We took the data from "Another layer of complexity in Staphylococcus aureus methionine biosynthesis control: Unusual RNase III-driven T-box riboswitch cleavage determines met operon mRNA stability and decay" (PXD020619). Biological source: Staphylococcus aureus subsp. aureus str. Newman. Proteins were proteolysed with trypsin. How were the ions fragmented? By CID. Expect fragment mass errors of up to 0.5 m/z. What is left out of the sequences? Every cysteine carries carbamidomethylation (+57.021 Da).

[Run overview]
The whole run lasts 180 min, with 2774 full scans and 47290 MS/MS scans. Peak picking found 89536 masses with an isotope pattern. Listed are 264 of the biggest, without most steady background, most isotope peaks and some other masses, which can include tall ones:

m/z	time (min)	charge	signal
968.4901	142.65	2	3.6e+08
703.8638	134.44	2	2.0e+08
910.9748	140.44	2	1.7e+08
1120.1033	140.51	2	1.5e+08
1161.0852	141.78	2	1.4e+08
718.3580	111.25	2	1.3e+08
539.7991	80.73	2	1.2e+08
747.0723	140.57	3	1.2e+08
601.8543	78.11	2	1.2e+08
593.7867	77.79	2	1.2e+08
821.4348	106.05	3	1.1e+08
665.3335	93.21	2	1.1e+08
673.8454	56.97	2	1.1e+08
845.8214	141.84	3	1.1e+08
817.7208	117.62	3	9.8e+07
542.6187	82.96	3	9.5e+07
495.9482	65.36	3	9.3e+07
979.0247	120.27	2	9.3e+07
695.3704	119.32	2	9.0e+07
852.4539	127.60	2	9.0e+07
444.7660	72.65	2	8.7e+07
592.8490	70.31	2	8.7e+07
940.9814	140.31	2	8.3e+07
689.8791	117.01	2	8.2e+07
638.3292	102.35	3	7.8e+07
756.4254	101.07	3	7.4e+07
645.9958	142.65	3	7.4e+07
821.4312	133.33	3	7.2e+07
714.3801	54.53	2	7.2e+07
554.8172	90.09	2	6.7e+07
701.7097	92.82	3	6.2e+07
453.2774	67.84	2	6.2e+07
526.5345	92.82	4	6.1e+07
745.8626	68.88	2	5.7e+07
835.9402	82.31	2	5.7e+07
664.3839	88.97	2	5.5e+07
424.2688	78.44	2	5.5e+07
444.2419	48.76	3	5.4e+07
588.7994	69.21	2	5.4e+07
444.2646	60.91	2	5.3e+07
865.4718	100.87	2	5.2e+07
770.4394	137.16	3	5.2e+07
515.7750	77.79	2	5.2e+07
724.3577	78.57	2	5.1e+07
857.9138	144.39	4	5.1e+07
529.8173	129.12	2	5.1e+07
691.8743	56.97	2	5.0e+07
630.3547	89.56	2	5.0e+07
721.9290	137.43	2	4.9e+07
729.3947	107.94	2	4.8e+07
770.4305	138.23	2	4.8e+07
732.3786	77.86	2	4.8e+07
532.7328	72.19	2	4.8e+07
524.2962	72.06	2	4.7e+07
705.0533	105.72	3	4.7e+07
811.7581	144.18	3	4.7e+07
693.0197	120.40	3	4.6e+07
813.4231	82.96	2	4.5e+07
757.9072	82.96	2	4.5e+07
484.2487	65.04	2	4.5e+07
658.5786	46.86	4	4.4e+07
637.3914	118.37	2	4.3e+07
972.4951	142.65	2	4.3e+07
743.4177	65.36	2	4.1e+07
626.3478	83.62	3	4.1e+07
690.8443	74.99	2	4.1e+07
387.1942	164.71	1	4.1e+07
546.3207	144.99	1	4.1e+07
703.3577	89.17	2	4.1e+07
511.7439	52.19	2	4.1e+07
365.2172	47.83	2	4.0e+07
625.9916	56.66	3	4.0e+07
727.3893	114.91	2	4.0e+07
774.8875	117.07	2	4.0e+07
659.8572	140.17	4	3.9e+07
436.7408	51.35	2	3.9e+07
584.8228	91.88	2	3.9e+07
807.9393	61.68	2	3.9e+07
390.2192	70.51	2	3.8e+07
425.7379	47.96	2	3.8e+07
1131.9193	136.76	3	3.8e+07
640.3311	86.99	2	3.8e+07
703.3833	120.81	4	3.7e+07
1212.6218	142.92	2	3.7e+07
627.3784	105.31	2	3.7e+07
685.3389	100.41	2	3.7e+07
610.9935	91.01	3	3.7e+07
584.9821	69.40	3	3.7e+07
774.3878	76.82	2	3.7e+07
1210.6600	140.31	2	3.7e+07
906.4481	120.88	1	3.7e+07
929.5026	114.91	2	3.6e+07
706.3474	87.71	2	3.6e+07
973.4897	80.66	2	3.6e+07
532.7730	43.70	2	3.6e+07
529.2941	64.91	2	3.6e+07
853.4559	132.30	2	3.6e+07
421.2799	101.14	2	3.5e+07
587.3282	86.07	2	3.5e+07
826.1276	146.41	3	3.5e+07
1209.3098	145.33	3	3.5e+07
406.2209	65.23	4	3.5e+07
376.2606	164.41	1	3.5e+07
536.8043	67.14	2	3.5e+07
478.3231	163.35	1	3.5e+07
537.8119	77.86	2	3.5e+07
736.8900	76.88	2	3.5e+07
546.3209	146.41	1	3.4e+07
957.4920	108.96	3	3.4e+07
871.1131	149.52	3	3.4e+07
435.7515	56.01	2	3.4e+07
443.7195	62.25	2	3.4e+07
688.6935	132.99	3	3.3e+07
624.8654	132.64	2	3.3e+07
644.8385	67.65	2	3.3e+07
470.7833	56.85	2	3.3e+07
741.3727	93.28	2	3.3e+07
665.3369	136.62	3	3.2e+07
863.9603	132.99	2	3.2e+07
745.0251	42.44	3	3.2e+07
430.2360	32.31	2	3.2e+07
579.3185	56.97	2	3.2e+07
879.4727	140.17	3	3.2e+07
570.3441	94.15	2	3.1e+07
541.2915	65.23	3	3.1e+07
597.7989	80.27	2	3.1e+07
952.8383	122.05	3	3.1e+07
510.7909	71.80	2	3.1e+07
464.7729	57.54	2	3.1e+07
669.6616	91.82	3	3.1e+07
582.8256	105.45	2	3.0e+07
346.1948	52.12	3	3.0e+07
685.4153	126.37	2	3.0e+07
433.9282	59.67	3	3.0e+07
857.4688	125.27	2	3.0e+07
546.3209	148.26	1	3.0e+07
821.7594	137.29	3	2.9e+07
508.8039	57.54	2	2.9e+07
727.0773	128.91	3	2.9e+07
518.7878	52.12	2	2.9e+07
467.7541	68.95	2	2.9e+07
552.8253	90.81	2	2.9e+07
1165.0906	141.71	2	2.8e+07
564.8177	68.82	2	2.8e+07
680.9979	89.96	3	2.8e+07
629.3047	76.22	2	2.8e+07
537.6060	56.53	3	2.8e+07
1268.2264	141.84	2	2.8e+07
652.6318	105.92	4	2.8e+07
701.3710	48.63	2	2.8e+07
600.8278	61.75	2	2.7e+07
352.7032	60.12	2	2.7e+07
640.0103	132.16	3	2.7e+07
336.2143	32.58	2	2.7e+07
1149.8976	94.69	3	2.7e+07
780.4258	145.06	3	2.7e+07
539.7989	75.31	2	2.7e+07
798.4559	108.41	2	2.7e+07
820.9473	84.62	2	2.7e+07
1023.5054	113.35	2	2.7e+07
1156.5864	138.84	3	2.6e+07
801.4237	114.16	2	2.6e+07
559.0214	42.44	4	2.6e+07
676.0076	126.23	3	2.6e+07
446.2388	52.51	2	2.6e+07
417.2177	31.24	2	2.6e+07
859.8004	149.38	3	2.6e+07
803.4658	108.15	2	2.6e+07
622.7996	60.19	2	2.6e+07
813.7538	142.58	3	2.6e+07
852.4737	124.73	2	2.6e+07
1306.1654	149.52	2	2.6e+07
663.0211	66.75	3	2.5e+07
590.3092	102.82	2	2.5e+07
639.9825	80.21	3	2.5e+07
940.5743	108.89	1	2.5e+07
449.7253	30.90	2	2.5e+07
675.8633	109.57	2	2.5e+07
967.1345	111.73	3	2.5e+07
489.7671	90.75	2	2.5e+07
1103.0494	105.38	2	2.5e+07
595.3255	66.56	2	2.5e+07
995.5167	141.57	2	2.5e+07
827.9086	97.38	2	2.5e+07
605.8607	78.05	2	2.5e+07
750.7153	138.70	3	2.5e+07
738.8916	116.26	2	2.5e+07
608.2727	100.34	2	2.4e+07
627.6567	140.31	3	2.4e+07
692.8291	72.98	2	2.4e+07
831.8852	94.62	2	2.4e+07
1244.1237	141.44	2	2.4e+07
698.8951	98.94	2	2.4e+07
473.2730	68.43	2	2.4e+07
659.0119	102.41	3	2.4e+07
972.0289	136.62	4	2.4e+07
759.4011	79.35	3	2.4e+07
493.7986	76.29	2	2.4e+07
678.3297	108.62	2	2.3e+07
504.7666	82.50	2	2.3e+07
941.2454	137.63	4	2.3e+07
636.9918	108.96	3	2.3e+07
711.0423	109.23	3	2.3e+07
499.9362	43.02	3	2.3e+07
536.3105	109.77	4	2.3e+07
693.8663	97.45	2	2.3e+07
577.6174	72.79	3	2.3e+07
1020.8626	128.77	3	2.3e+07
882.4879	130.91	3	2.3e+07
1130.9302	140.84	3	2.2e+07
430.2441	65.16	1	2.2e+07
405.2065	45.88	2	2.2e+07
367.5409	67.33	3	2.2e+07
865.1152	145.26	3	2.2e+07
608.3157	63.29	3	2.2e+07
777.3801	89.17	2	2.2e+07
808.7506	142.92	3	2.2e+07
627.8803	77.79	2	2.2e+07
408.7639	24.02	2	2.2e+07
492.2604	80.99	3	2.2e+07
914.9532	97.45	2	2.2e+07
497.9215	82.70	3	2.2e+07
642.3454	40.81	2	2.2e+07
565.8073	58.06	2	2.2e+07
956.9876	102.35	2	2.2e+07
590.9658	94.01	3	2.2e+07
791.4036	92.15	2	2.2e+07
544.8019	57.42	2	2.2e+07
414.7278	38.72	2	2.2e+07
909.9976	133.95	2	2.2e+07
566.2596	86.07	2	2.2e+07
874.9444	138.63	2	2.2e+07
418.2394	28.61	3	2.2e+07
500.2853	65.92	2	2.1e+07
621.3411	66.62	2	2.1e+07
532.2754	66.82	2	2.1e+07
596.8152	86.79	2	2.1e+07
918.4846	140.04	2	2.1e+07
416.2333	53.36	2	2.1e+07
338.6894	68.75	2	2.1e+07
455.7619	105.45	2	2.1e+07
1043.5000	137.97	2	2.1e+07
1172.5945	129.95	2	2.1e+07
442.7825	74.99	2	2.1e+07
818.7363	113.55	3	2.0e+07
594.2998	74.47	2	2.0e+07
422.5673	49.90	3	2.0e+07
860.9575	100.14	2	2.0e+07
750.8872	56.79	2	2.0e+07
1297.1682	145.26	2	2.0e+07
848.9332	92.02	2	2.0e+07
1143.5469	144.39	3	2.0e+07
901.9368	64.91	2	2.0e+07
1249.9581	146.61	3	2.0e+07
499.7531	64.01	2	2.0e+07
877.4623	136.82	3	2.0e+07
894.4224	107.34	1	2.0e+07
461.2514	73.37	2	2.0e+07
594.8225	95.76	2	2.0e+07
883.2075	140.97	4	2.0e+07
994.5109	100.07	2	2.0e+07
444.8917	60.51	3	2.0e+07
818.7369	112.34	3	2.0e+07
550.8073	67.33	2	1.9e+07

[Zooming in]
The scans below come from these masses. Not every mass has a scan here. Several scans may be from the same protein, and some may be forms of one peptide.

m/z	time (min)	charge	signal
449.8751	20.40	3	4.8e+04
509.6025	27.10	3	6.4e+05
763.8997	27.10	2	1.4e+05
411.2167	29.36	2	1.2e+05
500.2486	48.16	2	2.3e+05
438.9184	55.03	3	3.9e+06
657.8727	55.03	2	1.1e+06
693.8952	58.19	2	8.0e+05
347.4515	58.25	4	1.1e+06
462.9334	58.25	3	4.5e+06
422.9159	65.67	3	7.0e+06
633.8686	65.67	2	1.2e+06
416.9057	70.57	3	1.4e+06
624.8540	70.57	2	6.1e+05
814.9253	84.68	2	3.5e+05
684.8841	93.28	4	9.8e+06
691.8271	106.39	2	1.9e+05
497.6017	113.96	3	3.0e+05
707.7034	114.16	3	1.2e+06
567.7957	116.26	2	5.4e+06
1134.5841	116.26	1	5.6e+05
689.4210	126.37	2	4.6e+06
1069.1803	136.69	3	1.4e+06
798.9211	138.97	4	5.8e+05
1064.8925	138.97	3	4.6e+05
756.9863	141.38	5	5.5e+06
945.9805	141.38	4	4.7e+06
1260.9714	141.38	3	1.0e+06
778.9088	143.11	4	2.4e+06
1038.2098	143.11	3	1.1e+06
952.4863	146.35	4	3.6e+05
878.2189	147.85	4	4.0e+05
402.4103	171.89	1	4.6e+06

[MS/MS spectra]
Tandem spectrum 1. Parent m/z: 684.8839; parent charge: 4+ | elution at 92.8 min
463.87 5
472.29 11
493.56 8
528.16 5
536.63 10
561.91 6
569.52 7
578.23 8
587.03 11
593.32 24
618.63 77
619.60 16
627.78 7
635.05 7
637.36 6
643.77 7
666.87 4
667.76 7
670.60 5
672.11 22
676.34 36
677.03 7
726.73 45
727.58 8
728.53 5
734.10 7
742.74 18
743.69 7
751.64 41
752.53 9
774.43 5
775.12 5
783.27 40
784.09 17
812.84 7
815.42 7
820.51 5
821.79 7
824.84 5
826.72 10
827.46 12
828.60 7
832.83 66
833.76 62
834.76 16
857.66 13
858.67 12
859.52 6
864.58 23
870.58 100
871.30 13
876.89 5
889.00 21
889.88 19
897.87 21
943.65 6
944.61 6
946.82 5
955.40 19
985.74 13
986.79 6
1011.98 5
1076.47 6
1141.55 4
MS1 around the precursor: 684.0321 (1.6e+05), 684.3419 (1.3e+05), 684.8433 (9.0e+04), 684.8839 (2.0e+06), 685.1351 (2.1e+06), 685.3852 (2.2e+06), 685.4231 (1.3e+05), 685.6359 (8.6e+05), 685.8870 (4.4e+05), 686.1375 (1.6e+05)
Assignment: unassigned

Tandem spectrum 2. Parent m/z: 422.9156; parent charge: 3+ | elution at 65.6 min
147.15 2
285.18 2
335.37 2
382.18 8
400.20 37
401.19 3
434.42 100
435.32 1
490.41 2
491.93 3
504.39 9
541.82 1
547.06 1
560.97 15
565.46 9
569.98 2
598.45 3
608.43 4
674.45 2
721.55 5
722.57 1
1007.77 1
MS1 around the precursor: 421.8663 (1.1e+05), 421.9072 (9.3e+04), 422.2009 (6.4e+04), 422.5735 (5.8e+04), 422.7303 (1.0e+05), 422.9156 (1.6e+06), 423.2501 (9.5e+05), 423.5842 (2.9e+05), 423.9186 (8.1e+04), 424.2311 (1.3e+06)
Assignment: HFDLRPAGIIK
P(correct): 99%
What each peak is: y1 = 147.15; y6 = 598.45; y8++ = 434.42; y9++ = 491.93; y10++ = 565.46; b2 = 285.18; b3 = 400.20; b9++ = 504.39; b10++ = 560.97; b3-H2O = 382.18; b3 M+1 = 401.19

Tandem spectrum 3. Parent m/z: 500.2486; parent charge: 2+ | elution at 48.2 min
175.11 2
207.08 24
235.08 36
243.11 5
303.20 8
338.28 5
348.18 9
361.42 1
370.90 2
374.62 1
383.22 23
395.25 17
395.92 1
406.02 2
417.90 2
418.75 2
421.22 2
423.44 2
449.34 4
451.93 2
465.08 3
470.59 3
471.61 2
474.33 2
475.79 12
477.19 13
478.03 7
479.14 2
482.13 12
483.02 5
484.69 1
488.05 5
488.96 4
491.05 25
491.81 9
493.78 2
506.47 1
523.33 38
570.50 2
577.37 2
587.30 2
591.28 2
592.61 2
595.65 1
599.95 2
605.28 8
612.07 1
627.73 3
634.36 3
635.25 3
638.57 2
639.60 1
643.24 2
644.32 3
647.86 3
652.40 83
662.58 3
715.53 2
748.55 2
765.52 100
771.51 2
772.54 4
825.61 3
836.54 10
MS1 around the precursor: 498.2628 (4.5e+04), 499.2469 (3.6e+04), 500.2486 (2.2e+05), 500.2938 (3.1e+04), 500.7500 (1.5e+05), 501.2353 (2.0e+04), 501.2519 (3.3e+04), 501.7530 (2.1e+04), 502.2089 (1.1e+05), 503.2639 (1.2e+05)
Assignment: YAIEQGYR
P(correct): 99%
What each peak is: y1 = 175.11; y2 = 338.28; y3 = 395.25; y4 = 523.33; y5 = 652.40; y6 = 765.52; y6++ = 383.22; y7 = 836.54; b2 = 235.08; b3 = 348.18; b4 = 477.19; b5 = 605.28; b7 = 825.61; y6-NH3 = 748.55; b6-H2O = 644.32; a2 = 207.08; a4 = 449.34

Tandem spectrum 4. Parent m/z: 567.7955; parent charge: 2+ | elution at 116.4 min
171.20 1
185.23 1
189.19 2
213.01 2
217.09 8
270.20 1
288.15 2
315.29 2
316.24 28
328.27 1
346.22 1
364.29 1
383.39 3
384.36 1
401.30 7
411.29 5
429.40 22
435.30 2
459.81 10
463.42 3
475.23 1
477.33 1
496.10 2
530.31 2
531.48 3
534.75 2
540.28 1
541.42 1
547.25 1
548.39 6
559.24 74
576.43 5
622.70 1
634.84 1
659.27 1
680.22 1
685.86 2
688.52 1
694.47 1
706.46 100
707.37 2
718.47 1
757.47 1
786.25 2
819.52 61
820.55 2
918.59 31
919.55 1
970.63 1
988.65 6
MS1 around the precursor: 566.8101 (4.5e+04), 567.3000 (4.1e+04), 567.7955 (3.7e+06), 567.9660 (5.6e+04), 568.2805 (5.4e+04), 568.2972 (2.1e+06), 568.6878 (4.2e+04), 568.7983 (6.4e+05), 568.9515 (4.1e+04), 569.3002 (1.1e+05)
Assignment: TDVLFPWEK
P(correct): 99%
What each peak is: y5 = 706.46; y6 = 819.52; y7 = 918.59; y7++ = 459.81; b2 = 217.09; b3 = 316.24; b4 = 429.40; b5 = 576.43; b8 = 988.65; b4-H2O = 411.29; a2 = 189.19; a5 = 548.39; y5 M+1 = 707.37; y6 M+1 = 820.55; y7 M+1 = 919.55

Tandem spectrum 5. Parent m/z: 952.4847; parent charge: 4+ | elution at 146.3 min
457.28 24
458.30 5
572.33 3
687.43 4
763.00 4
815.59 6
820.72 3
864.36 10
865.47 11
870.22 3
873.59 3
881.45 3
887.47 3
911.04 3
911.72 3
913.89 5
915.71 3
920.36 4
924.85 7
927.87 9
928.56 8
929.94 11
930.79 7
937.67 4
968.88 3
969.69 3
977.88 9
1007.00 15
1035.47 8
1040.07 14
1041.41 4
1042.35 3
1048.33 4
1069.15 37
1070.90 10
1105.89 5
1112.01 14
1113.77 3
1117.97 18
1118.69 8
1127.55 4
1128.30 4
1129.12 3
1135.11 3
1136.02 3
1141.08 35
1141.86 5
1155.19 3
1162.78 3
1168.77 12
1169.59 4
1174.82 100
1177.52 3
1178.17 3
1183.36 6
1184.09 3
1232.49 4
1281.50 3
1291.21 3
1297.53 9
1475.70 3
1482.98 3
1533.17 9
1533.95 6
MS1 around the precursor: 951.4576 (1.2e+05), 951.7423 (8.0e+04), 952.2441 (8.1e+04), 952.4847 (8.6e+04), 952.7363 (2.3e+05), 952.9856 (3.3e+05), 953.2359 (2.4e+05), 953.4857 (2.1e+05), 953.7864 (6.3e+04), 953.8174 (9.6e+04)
Assignment: [+26.0157]-LFTSESVTEGHPDKIADQVSDAILDAILKDDPNAR
P(correct): 50%
Competing matches: another sequence or form, probability 50%
What each peak is: y4 = 457.28; y5 = 572.33; y6 = 687.43; y7 = 815.59; y8 = 928.56; y14++ = 763.00; y16++ = 864.36; y18++ = 977.88; y20++ = 1070.90; y24++ = 1297.53; y24+++ = 865.47; y26+++ = 929.94; y28+++ = 1007.00; b17++ = 927.87; b22++ = 1177.52; b8-H2O = 873.59; b31+++ or y21-H2O++ = 1117.97; y4 M+1 = 458.30

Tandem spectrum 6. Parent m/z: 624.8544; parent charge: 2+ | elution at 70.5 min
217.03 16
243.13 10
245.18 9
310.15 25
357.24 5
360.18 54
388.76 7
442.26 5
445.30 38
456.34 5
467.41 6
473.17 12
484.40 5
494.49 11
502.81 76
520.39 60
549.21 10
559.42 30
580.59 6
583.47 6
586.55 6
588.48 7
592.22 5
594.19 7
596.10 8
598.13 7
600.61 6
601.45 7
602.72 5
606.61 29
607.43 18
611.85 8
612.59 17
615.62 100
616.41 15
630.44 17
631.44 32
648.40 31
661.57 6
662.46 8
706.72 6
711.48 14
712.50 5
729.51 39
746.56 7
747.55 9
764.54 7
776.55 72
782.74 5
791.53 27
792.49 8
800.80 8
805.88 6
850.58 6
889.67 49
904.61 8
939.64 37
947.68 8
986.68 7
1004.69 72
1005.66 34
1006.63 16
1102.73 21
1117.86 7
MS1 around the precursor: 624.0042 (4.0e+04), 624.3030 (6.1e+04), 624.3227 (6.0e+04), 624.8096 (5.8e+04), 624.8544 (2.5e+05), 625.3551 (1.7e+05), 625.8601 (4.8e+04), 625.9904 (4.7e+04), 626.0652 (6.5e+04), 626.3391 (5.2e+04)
Assignment: MLDLKQPIYK
P(correct): 99%
What each peak is: y2 = 310.15; y4 = 520.39; y5 = 648.40; y6 = 776.55; y6++ = 388.76; y7 = 889.67; y8 = 1004.69; y8++ = 502.81; y9 = 1117.86; y9++ = 559.42; b2 = 245.18; b3 = 360.18; b5 = 601.45; b6 = 729.51; b8 = 939.64; b9 = 1102.73; y5-H2O = 630.44; y5-NH3 = 631.44; y8-H2O = 986.68; b4-NH3 = 456.34; b5-H2O = 583.47; b6-H2O = 711.48; y7++ or a4 = 445.30; precursor-H2O++ = 615.62; y8 M+1 = 1005.66

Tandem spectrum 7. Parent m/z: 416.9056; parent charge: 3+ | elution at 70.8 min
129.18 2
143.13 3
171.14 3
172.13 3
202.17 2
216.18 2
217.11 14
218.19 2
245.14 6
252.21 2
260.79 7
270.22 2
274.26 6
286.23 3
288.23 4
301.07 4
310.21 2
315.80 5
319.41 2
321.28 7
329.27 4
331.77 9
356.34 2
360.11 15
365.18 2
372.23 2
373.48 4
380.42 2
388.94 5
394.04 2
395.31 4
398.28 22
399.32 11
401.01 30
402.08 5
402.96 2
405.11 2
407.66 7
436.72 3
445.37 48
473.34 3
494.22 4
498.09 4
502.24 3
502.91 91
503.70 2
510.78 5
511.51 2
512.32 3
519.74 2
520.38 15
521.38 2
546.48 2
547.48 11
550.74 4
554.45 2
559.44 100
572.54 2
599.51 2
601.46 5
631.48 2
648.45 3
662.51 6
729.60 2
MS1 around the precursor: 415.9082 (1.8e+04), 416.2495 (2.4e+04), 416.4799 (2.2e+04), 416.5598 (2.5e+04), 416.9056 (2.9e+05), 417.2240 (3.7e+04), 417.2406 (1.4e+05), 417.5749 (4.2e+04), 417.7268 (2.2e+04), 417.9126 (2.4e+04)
The same neutral mass as scan 6, at another charge and at about the same time. Recurring here: scan 6's b3, b5, y2, y4, y5, y6++, y8++ and y9++.
Assignment: MLDLKQPIYK
P(correct): 99%
What each peak is: y2 = 310.21; y4 = 520.38; y5 = 648.45; y6++ = 388.94; y7++ = 445.37; y8++ = 502.91; y9++ = 559.44; b2 = 245.14; b3 = 360.11; b4 = 473.34; b5 = 601.46; a2 = 217.11; y4 M+1 = 521.38

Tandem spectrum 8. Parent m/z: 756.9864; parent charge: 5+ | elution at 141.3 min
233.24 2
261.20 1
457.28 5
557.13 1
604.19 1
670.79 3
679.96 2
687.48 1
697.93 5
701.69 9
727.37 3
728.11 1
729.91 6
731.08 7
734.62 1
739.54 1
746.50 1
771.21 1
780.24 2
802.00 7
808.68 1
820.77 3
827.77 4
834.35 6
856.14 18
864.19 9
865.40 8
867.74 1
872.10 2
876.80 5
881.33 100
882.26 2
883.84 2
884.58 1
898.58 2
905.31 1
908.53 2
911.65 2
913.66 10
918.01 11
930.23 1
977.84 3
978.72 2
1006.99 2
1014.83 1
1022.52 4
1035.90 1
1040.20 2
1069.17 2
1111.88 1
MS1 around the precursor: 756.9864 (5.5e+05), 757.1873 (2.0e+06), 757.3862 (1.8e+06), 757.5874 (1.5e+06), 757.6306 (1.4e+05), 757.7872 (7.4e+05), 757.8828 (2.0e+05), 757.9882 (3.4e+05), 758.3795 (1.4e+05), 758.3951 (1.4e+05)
Assignment: LFTSESVTEGHPDKIADQVSDAILDAILKDDPNAR
P(correct): 90%
What each peak is: y4 = 457.28; y12++ = 670.79; y13++ = 727.37; y15++ = 820.77; y16++ = 864.19; y17++ = 913.66; y18++ = 977.84

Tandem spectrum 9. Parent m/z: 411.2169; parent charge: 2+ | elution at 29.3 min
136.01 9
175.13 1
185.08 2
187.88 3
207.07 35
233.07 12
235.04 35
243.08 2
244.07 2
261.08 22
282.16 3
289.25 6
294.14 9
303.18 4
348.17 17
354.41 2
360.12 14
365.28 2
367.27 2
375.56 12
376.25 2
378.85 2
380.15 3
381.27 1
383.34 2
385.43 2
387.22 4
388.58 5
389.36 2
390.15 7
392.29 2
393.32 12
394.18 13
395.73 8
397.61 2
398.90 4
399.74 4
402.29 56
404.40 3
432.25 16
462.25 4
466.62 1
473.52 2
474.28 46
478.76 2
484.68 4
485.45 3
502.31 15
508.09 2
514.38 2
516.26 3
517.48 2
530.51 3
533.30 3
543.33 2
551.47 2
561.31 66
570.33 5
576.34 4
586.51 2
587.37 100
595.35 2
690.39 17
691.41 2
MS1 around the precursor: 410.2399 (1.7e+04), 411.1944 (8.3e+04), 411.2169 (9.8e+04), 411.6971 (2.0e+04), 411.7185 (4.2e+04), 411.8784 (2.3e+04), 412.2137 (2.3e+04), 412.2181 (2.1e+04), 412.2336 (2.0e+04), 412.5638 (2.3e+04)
Assignment: AYLNANR
P(correct): 99%
What each peak is: y2 = 289.25; y3 = 360.12; y4 = 474.28; y5 = 587.37; y5++ = 294.14; y6++ = 375.56; b2 = 235.04; b3 = 348.17; b4 = 462.25; b5 = 533.30; y5-NH3 = 570.33; b5-NH3 = 516.26; a2 = 207.07; precursor-H2O++ = 402.29; immonium Y = 136.01

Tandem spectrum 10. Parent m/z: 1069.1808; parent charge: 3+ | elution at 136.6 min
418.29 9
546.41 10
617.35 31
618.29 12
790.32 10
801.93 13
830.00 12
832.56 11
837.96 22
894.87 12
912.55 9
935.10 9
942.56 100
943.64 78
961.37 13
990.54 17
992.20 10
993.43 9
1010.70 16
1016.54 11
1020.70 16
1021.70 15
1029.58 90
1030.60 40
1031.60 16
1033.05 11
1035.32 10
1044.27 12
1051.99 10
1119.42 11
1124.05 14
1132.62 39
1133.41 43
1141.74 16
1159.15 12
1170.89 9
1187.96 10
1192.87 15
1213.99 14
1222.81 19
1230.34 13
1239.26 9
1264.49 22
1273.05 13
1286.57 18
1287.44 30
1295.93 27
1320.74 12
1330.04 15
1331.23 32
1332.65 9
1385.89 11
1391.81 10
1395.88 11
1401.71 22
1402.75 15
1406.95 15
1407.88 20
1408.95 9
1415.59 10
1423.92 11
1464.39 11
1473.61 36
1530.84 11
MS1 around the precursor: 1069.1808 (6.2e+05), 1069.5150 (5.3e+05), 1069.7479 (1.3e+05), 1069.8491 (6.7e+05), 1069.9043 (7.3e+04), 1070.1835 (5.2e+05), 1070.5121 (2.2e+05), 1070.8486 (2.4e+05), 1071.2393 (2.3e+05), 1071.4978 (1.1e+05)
Assignment: AKYGYDYETMAILTAIDEQSPDIAQGVDK
P(correct): 90%
What each peak is: y4 = 418.29; y6 = 617.35; y9 = 942.56; y10 = 1029.58; y13 = 1401.71; b8 = 990.54; b20++ = 1132.62; b14-H2O++ = 801.93; b25-H2O++ = 1385.89; y5 or b9++ = 546.41; y6 M+1 = 618.29; y10 M+1 = 1030.60; y13 M+1 = 1402.75

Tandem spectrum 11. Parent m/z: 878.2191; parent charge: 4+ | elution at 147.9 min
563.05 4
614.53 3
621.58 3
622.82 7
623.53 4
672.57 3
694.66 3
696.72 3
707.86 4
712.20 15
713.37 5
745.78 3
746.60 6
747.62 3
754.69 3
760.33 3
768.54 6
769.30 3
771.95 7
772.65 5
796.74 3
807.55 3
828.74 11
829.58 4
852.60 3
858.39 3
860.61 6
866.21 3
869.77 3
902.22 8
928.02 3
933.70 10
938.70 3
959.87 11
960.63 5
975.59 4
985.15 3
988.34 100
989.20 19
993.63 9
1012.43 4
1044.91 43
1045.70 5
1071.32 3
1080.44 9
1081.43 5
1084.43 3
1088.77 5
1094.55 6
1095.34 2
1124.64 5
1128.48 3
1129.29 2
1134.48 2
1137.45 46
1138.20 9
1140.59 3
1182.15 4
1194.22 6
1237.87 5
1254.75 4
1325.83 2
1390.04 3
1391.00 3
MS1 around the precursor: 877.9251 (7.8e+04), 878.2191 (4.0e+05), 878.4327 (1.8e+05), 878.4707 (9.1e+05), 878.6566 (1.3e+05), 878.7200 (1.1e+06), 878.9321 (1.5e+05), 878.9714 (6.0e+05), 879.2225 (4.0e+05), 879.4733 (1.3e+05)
Assignment: VKLEDQPQWINALGDFIQAVPERVDALVMSK
P(correct): 50%
Competing matches: VKLEDQPQWLNALGDFIQAVPERVDALVMSK, probability 50%
What each peak is (best match): y15++ = 828.74; y16++ = 902.22; y17++ = 959.87; y18++ = 988.34; y19++ = 1044.91; y20++ = 1080.44; y21++ = 1137.45; b9 = 1124.64; b12++ = 712.20

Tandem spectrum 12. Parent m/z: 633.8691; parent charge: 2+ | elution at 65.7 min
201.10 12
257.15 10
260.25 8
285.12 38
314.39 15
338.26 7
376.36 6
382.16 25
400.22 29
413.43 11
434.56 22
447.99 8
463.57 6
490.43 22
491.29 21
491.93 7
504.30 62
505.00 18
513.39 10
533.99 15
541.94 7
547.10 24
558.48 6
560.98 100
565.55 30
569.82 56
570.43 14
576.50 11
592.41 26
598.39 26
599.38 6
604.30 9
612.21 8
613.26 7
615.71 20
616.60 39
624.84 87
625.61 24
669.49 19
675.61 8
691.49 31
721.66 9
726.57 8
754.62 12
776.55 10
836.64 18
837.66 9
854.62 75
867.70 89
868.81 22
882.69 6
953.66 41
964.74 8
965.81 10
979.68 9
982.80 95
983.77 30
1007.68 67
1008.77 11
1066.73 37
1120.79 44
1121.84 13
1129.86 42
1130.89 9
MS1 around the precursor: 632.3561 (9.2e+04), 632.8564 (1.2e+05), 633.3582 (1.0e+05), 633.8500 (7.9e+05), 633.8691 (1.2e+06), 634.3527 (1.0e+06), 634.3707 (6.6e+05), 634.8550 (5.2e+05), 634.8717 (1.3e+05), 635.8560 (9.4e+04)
Same neutral mass as scan 2, at another charge and at about the same time. The peaks in common include that scan's b2, b3, b9++, b10++, y6, y8++, y9++ and y10++.
Assignment: HFDLRPAGIIK
P(correct): 99%
What each peak is: y2 = 260.25; y6 = 598.39; y7 = 754.62; y8 = 867.70; y8++ = 434.56; y9 = 982.80; y9++ = 491.93; y10 = 1129.86; y10++ = 565.55; b2 = 285.12; b3 = 400.22; b4 = 513.39; b5 = 669.49; b8++ = 447.99; b9 = 1007.68; b9++ = 504.30; b10 = 1120.79; b10++ = 560.98; y4-NH3 = 413.43; y9-H2O = 964.74; b3-H2O = 382.16; a2 = 257.15; precursor-H2O++ = 624.84; y6 M+1 = 599.38; y8 M+1 = 868.81; y9 M+1 = 983.77; b9 M+1 = 1008.77; b10 M+1 = 1121.84; y10 M+1 = 1130.89

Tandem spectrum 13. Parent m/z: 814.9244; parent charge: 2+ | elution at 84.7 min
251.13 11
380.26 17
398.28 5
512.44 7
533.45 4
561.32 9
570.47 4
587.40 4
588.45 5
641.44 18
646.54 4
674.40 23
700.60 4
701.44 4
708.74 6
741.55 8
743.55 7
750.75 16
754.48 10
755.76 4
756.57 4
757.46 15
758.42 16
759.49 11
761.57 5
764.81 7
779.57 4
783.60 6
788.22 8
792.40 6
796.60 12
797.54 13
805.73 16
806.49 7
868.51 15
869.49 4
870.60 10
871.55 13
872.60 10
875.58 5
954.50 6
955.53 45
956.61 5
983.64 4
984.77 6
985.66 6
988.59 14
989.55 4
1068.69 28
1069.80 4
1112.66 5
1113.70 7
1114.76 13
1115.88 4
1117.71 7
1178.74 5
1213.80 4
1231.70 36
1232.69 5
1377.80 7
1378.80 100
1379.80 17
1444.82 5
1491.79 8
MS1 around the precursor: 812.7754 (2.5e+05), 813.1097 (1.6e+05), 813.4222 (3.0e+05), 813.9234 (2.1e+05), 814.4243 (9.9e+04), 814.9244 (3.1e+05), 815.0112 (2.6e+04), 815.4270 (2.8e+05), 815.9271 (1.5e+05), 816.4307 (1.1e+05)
Assignment: no confident match

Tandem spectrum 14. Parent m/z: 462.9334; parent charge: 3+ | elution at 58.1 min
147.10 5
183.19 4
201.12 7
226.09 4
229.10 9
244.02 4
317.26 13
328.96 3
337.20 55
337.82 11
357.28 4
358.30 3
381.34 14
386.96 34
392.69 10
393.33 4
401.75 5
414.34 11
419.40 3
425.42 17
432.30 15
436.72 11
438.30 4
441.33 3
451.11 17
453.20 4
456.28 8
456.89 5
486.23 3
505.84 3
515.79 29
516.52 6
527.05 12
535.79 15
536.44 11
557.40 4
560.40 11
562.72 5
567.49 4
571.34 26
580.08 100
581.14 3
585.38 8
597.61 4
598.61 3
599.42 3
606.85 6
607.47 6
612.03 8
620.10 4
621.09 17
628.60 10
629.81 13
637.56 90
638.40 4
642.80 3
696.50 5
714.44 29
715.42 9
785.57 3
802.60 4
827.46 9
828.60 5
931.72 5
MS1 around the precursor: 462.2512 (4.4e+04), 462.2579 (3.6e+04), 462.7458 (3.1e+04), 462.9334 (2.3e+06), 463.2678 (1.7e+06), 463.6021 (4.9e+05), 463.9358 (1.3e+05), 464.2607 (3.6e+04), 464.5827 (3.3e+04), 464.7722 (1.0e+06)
Assignment: LDKVEELKDAVK
P(correct): 99%
What each peak is: y1 = 147.10; y3 = 317.26; y4 = 432.30; y5 = 560.40; y6++ = 337.20; y7 = 802.60; y7++ = 401.75; y9++ = 515.79; y10++ = 580.08; y10+++ = 386.96; y11++ = 637.56; y11+++ = 425.42; b2 = 229.10; b3 = 357.28; b4 = 456.28; b5 = 585.38; b6 = 714.44; b7 = 827.46; b9++ = 535.79; b11++ = 621.09; y11-H2O++ = 628.60; b4-H2O = 438.30; b9-H2O++ = 527.05; b11-H2O++ = 612.03; a2 = 201.12; a5 = 557.40; b6 M+1 = 715.42; b7 M+1 = 828.60

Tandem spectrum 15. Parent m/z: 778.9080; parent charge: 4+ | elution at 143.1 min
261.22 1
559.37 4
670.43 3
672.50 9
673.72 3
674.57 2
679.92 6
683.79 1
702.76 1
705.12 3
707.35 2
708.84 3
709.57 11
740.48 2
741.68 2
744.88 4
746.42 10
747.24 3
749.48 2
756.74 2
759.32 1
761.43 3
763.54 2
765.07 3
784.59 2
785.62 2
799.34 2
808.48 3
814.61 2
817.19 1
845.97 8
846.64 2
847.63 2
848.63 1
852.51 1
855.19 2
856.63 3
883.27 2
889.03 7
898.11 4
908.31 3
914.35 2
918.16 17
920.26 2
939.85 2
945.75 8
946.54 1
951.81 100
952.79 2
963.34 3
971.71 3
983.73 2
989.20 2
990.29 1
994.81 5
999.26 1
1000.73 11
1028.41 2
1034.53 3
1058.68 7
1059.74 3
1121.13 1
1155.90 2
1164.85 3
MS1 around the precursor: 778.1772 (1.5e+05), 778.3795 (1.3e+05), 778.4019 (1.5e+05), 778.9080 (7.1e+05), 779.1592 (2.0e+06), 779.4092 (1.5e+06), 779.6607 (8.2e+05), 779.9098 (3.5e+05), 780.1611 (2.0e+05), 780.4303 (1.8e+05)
Assignment: LFTSESVTEGHPDKIADQVSDAILDAILK
P(correct): 99%
What each peak is: y5 = 559.37; y6 = 672.50; y7 = 785.62; y8 = 856.63; y9 = 971.71; y10 = 1058.68; y18++ = 963.34; y26+++ = 918.16; y27+++ = 951.81; y28+++ = 1000.73; b14++ = 765.07; b22++ = 1164.85; b7-H2O = 746.42; b7-H2O M+1 = 747.24; y10 M+1 = 1059.74

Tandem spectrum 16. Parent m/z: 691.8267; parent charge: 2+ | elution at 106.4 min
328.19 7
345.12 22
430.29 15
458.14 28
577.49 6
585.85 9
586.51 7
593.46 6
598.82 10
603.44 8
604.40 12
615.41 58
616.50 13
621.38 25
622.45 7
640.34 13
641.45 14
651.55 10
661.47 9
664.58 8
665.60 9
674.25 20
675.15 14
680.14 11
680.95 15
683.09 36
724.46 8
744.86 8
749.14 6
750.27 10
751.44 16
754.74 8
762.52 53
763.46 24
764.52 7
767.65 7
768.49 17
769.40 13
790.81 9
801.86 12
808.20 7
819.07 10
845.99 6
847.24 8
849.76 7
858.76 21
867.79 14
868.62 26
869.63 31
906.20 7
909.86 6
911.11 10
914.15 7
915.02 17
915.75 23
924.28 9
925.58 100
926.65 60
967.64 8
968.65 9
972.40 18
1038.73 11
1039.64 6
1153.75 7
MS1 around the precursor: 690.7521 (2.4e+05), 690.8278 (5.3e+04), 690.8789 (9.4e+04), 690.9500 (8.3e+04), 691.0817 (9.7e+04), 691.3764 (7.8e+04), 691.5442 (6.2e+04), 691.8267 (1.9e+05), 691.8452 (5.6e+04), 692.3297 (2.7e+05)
Assignment: DNDIYFPEELK
P(correct): 99%
What each peak is: y5 = 615.41; y6 = 762.52; y7 = 925.58; y8 = 1038.73; y9 = 1153.75; y9++ = 577.49; b3 = 345.12; b5 = 621.38; b6 = 768.49; b3-NH3 = 328.19; b5-H2O = 603.44; b5-NH3 = 604.40; b6-NH3 = 751.44; a4 = 430.29; precursor-H2O++ = 683.09; y5 M+1 = 616.50; b5 M+1 = 622.45; y6 M+1 = 763.46; y7 M+1 = 926.65; y8 M+1 = 1039.64

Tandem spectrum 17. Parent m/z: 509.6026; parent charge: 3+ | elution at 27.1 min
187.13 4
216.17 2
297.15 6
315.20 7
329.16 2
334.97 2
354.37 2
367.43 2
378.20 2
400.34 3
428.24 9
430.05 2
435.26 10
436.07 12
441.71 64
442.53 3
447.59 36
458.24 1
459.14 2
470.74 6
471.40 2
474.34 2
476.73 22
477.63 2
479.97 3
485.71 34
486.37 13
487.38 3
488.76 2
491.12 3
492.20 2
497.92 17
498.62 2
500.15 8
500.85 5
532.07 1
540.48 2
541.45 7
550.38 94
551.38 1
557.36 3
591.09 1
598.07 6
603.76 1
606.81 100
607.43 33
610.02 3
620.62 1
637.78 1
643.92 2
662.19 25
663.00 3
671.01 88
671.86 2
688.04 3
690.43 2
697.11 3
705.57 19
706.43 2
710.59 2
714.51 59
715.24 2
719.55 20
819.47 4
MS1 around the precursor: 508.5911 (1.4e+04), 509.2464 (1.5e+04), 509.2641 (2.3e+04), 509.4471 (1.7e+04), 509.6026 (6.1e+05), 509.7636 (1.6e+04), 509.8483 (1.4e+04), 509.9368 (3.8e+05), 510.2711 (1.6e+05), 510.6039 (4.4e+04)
Assignment: VSQLETNSGGPGKPR
P(correct): 99%
What each peak is: y3 = 400.34; y9++ = 435.26; y10++ = 485.71; y11++ = 550.38; y12++ = 606.81; y13++ = 671.01; y13+++ = 447.59; y14++ = 714.51; b2 = 187.13; b3 = 315.20; b4 = 428.24; b5 = 557.36; y14-H2O++ = 705.57; b3-H2O = 297.15; y14+++ or y10-H2O++ = 476.73; y13-H2O++ or y13-NH3++ = 662.19

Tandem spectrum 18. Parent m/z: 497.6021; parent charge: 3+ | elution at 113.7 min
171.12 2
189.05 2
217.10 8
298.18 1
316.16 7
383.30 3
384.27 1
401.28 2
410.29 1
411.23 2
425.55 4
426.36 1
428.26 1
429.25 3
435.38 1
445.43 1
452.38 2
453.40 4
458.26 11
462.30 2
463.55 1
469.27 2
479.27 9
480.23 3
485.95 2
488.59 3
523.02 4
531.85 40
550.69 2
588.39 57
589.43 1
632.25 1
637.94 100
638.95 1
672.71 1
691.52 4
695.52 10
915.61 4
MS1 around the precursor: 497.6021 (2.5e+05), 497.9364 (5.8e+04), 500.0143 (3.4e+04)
Relative to scan 4, the neutral mass is about 356.21 Da heavier. Recurring here: that scan's b2, b3 and b4. Shifted by that mass, divided by the ion's charge: that scan's y7++ to 637.94 (y10++ here).
Assignment: TDVLFPWEKLDK
P(correct): 99%
What each peak is: y7 = 915.61; y7++ = 458.26; y8++ = 531.85; y9++ = 588.39; y10++ = 637.94; y11++ = 695.52; b2 = 217.10; b3 = 316.16; b4 = 429.25; y8-H2O++ = 523.02; b8-H2O++ = 485.95

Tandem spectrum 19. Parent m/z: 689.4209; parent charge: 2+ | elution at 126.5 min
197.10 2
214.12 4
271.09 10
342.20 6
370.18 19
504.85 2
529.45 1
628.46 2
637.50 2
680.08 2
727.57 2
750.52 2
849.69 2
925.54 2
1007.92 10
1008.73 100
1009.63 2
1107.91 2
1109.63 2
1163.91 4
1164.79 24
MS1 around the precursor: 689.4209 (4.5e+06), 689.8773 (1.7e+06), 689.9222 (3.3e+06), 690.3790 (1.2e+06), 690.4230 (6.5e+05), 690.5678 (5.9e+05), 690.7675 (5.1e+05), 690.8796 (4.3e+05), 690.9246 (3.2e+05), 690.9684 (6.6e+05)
Assignment: unidentified

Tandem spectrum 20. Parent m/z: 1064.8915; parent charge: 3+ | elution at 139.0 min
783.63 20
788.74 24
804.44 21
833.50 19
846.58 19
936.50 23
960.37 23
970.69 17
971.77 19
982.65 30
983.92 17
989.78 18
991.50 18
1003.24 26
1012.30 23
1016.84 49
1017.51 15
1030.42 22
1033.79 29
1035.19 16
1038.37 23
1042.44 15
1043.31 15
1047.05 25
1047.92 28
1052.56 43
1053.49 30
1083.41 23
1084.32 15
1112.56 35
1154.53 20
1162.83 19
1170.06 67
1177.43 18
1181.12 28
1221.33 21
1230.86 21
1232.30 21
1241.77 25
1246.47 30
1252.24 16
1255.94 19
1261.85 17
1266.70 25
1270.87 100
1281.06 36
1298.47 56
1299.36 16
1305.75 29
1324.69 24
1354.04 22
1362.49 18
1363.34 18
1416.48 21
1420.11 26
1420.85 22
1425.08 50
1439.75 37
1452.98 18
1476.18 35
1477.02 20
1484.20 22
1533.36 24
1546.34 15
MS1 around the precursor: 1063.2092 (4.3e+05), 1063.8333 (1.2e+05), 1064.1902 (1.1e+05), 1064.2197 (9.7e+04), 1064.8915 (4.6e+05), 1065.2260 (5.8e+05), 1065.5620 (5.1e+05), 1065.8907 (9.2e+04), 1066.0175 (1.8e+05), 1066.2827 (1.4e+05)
Assignment: KLINESGIDLASNFDNRPFIDVFLEPTK
P(correct): 90%
What each peak is: y7 = 833.50; y11 = 1305.75; y19++ = 1112.56; y20++ = 1170.06; y23++ = 1298.47; y26++ = 1476.18; b9 = 970.69; b11 = 1154.53; b12 = 1241.77; b25++ = 1425.08

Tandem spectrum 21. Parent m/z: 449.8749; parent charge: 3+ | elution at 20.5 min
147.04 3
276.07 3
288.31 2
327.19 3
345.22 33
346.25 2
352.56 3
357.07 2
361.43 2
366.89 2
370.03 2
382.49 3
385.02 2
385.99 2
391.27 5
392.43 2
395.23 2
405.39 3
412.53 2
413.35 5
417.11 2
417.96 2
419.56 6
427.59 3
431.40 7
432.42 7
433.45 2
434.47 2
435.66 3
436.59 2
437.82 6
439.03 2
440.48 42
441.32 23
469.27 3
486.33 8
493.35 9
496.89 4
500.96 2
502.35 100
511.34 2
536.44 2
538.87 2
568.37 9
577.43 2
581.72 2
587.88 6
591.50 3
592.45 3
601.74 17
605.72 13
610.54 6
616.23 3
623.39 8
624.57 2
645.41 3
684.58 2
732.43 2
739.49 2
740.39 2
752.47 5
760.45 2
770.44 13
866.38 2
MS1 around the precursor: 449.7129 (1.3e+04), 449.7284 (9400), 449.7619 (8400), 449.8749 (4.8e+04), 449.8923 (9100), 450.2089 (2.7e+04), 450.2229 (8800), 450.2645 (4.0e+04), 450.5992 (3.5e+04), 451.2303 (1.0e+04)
Assignment: HGGGCFSGKDPTK
P(correct): 99%
What each peak is: y1 = 147.04; y3 = 345.22; y6 = 645.41; y7 = 732.43; y8++ = 440.48; y12++ = 605.72; b5 = 469.27; b6 = 616.23; b10++ = 502.35; b12++ = 601.74; y3-H2O = 327.19; y11-H2O++ = 568.37; b10-H2O++ = 493.35

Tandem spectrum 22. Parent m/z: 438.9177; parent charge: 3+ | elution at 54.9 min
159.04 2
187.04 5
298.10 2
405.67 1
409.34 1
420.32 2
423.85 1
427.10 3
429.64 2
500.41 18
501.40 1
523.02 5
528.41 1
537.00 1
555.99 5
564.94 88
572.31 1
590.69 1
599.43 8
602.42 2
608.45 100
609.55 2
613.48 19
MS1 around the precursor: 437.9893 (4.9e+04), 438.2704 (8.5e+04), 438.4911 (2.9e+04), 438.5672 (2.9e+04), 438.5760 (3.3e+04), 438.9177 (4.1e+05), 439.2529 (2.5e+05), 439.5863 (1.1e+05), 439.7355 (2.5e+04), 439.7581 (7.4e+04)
Assignment: VSEGQLVEAVRK
P(correct): 90%
What each peak is: y5 = 602.42; y9++ = 500.41; y10++ = 564.94; y11++ = 608.45; b2 = 187.04; y10-H2O++ = 555.99; y11-H2O++ = 599.43

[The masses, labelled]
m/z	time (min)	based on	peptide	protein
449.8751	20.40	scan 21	HGGGCFSGKDPTK	metK
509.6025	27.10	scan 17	VSQLETNSGGPGKPR	tarS
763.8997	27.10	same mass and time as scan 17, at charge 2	VSQLETNSGGPGKPR	tarS
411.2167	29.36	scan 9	AYLNANR	tarS
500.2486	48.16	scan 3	YAIEQGYR	Oxidoreductase (A0A0H3KH77)
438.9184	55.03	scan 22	VSEGQLVEAVRK	metK
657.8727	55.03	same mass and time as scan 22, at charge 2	VSEGQLVEAVRK	metK
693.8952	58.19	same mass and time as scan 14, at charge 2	LDKVEELKDAVK	metK
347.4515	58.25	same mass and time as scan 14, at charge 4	LDKVEELKDAVK	metK
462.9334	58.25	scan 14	LDKVEELKDAVK	metK
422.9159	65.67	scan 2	HFDLRPAGIIK	metK
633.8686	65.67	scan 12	HFDLRPAGIIK	metK
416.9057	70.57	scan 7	MLDLKQPIYK	metK
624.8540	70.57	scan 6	MLDLKQPIYK	metK
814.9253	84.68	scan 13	unassigned	-
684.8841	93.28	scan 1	unassigned	-
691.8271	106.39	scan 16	DNDIYFPEELK	tarS
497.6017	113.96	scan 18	TDVLFPWEKLDK	metK
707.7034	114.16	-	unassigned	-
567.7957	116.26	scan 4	TDVLFPWEK	metK
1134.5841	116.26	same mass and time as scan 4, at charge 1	TDVLFPWEK	metK
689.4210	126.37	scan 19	unassigned	-
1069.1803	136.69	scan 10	AKYGYDYETMAILTAIDEQSPDIAQGVDK	metK
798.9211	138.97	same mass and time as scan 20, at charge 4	KLINESGIDLASNFDNRPFIDVFLEPTK	purM
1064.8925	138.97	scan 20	KLINESGIDLASNFDNRPFIDVFLEPTK	purM
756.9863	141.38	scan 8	LFTSESVTEGHPDKIADQVSDAILDAILKDDPNAR	metK
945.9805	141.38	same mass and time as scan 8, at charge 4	LFTSESVTEGHPDKIADQVSDAILDAILKDDPNAR	metK
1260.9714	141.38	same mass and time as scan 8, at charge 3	LFTSESVTEGHPDKIADQVSDAILDAILKDDPNAR	metK
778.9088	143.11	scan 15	LFTSESVTEGHPDKIADQVSDAILDAILK	metK
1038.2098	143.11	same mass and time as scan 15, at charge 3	LFTSESVTEGHPDKIADQVSDAILDAILK	metK
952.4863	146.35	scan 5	[+26.0157]-LFTSESVTEGHPDKIADQVSDAILDAILKDDPNAR (uncertain)	metK, if the peptide is right
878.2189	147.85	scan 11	VKLEDQPQWINALGDFIQAVPERVDALVMSK (I or L uncertain)	a variant or close relative of tarS
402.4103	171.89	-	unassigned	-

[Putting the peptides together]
- Scans 2, 4, 6, 7, 8, 10, 12, 14, 15, 18, 21 and 22: 10 peptides of S-adenosylmethionine synthase (metK, A6QHX0). These scans cover residues 7-41, 83-111, 271-283, 334-366 and 377-397 of its 397 residues. Scan 5 may belong here too.
- Scans 9, 11, 16 and 17: 4 peptides of Poly(ribitol-phosphate) beta-N-acetylglucosaminyltransferase TarS (tarS, A0A0H3JPC6) or of its close relatives.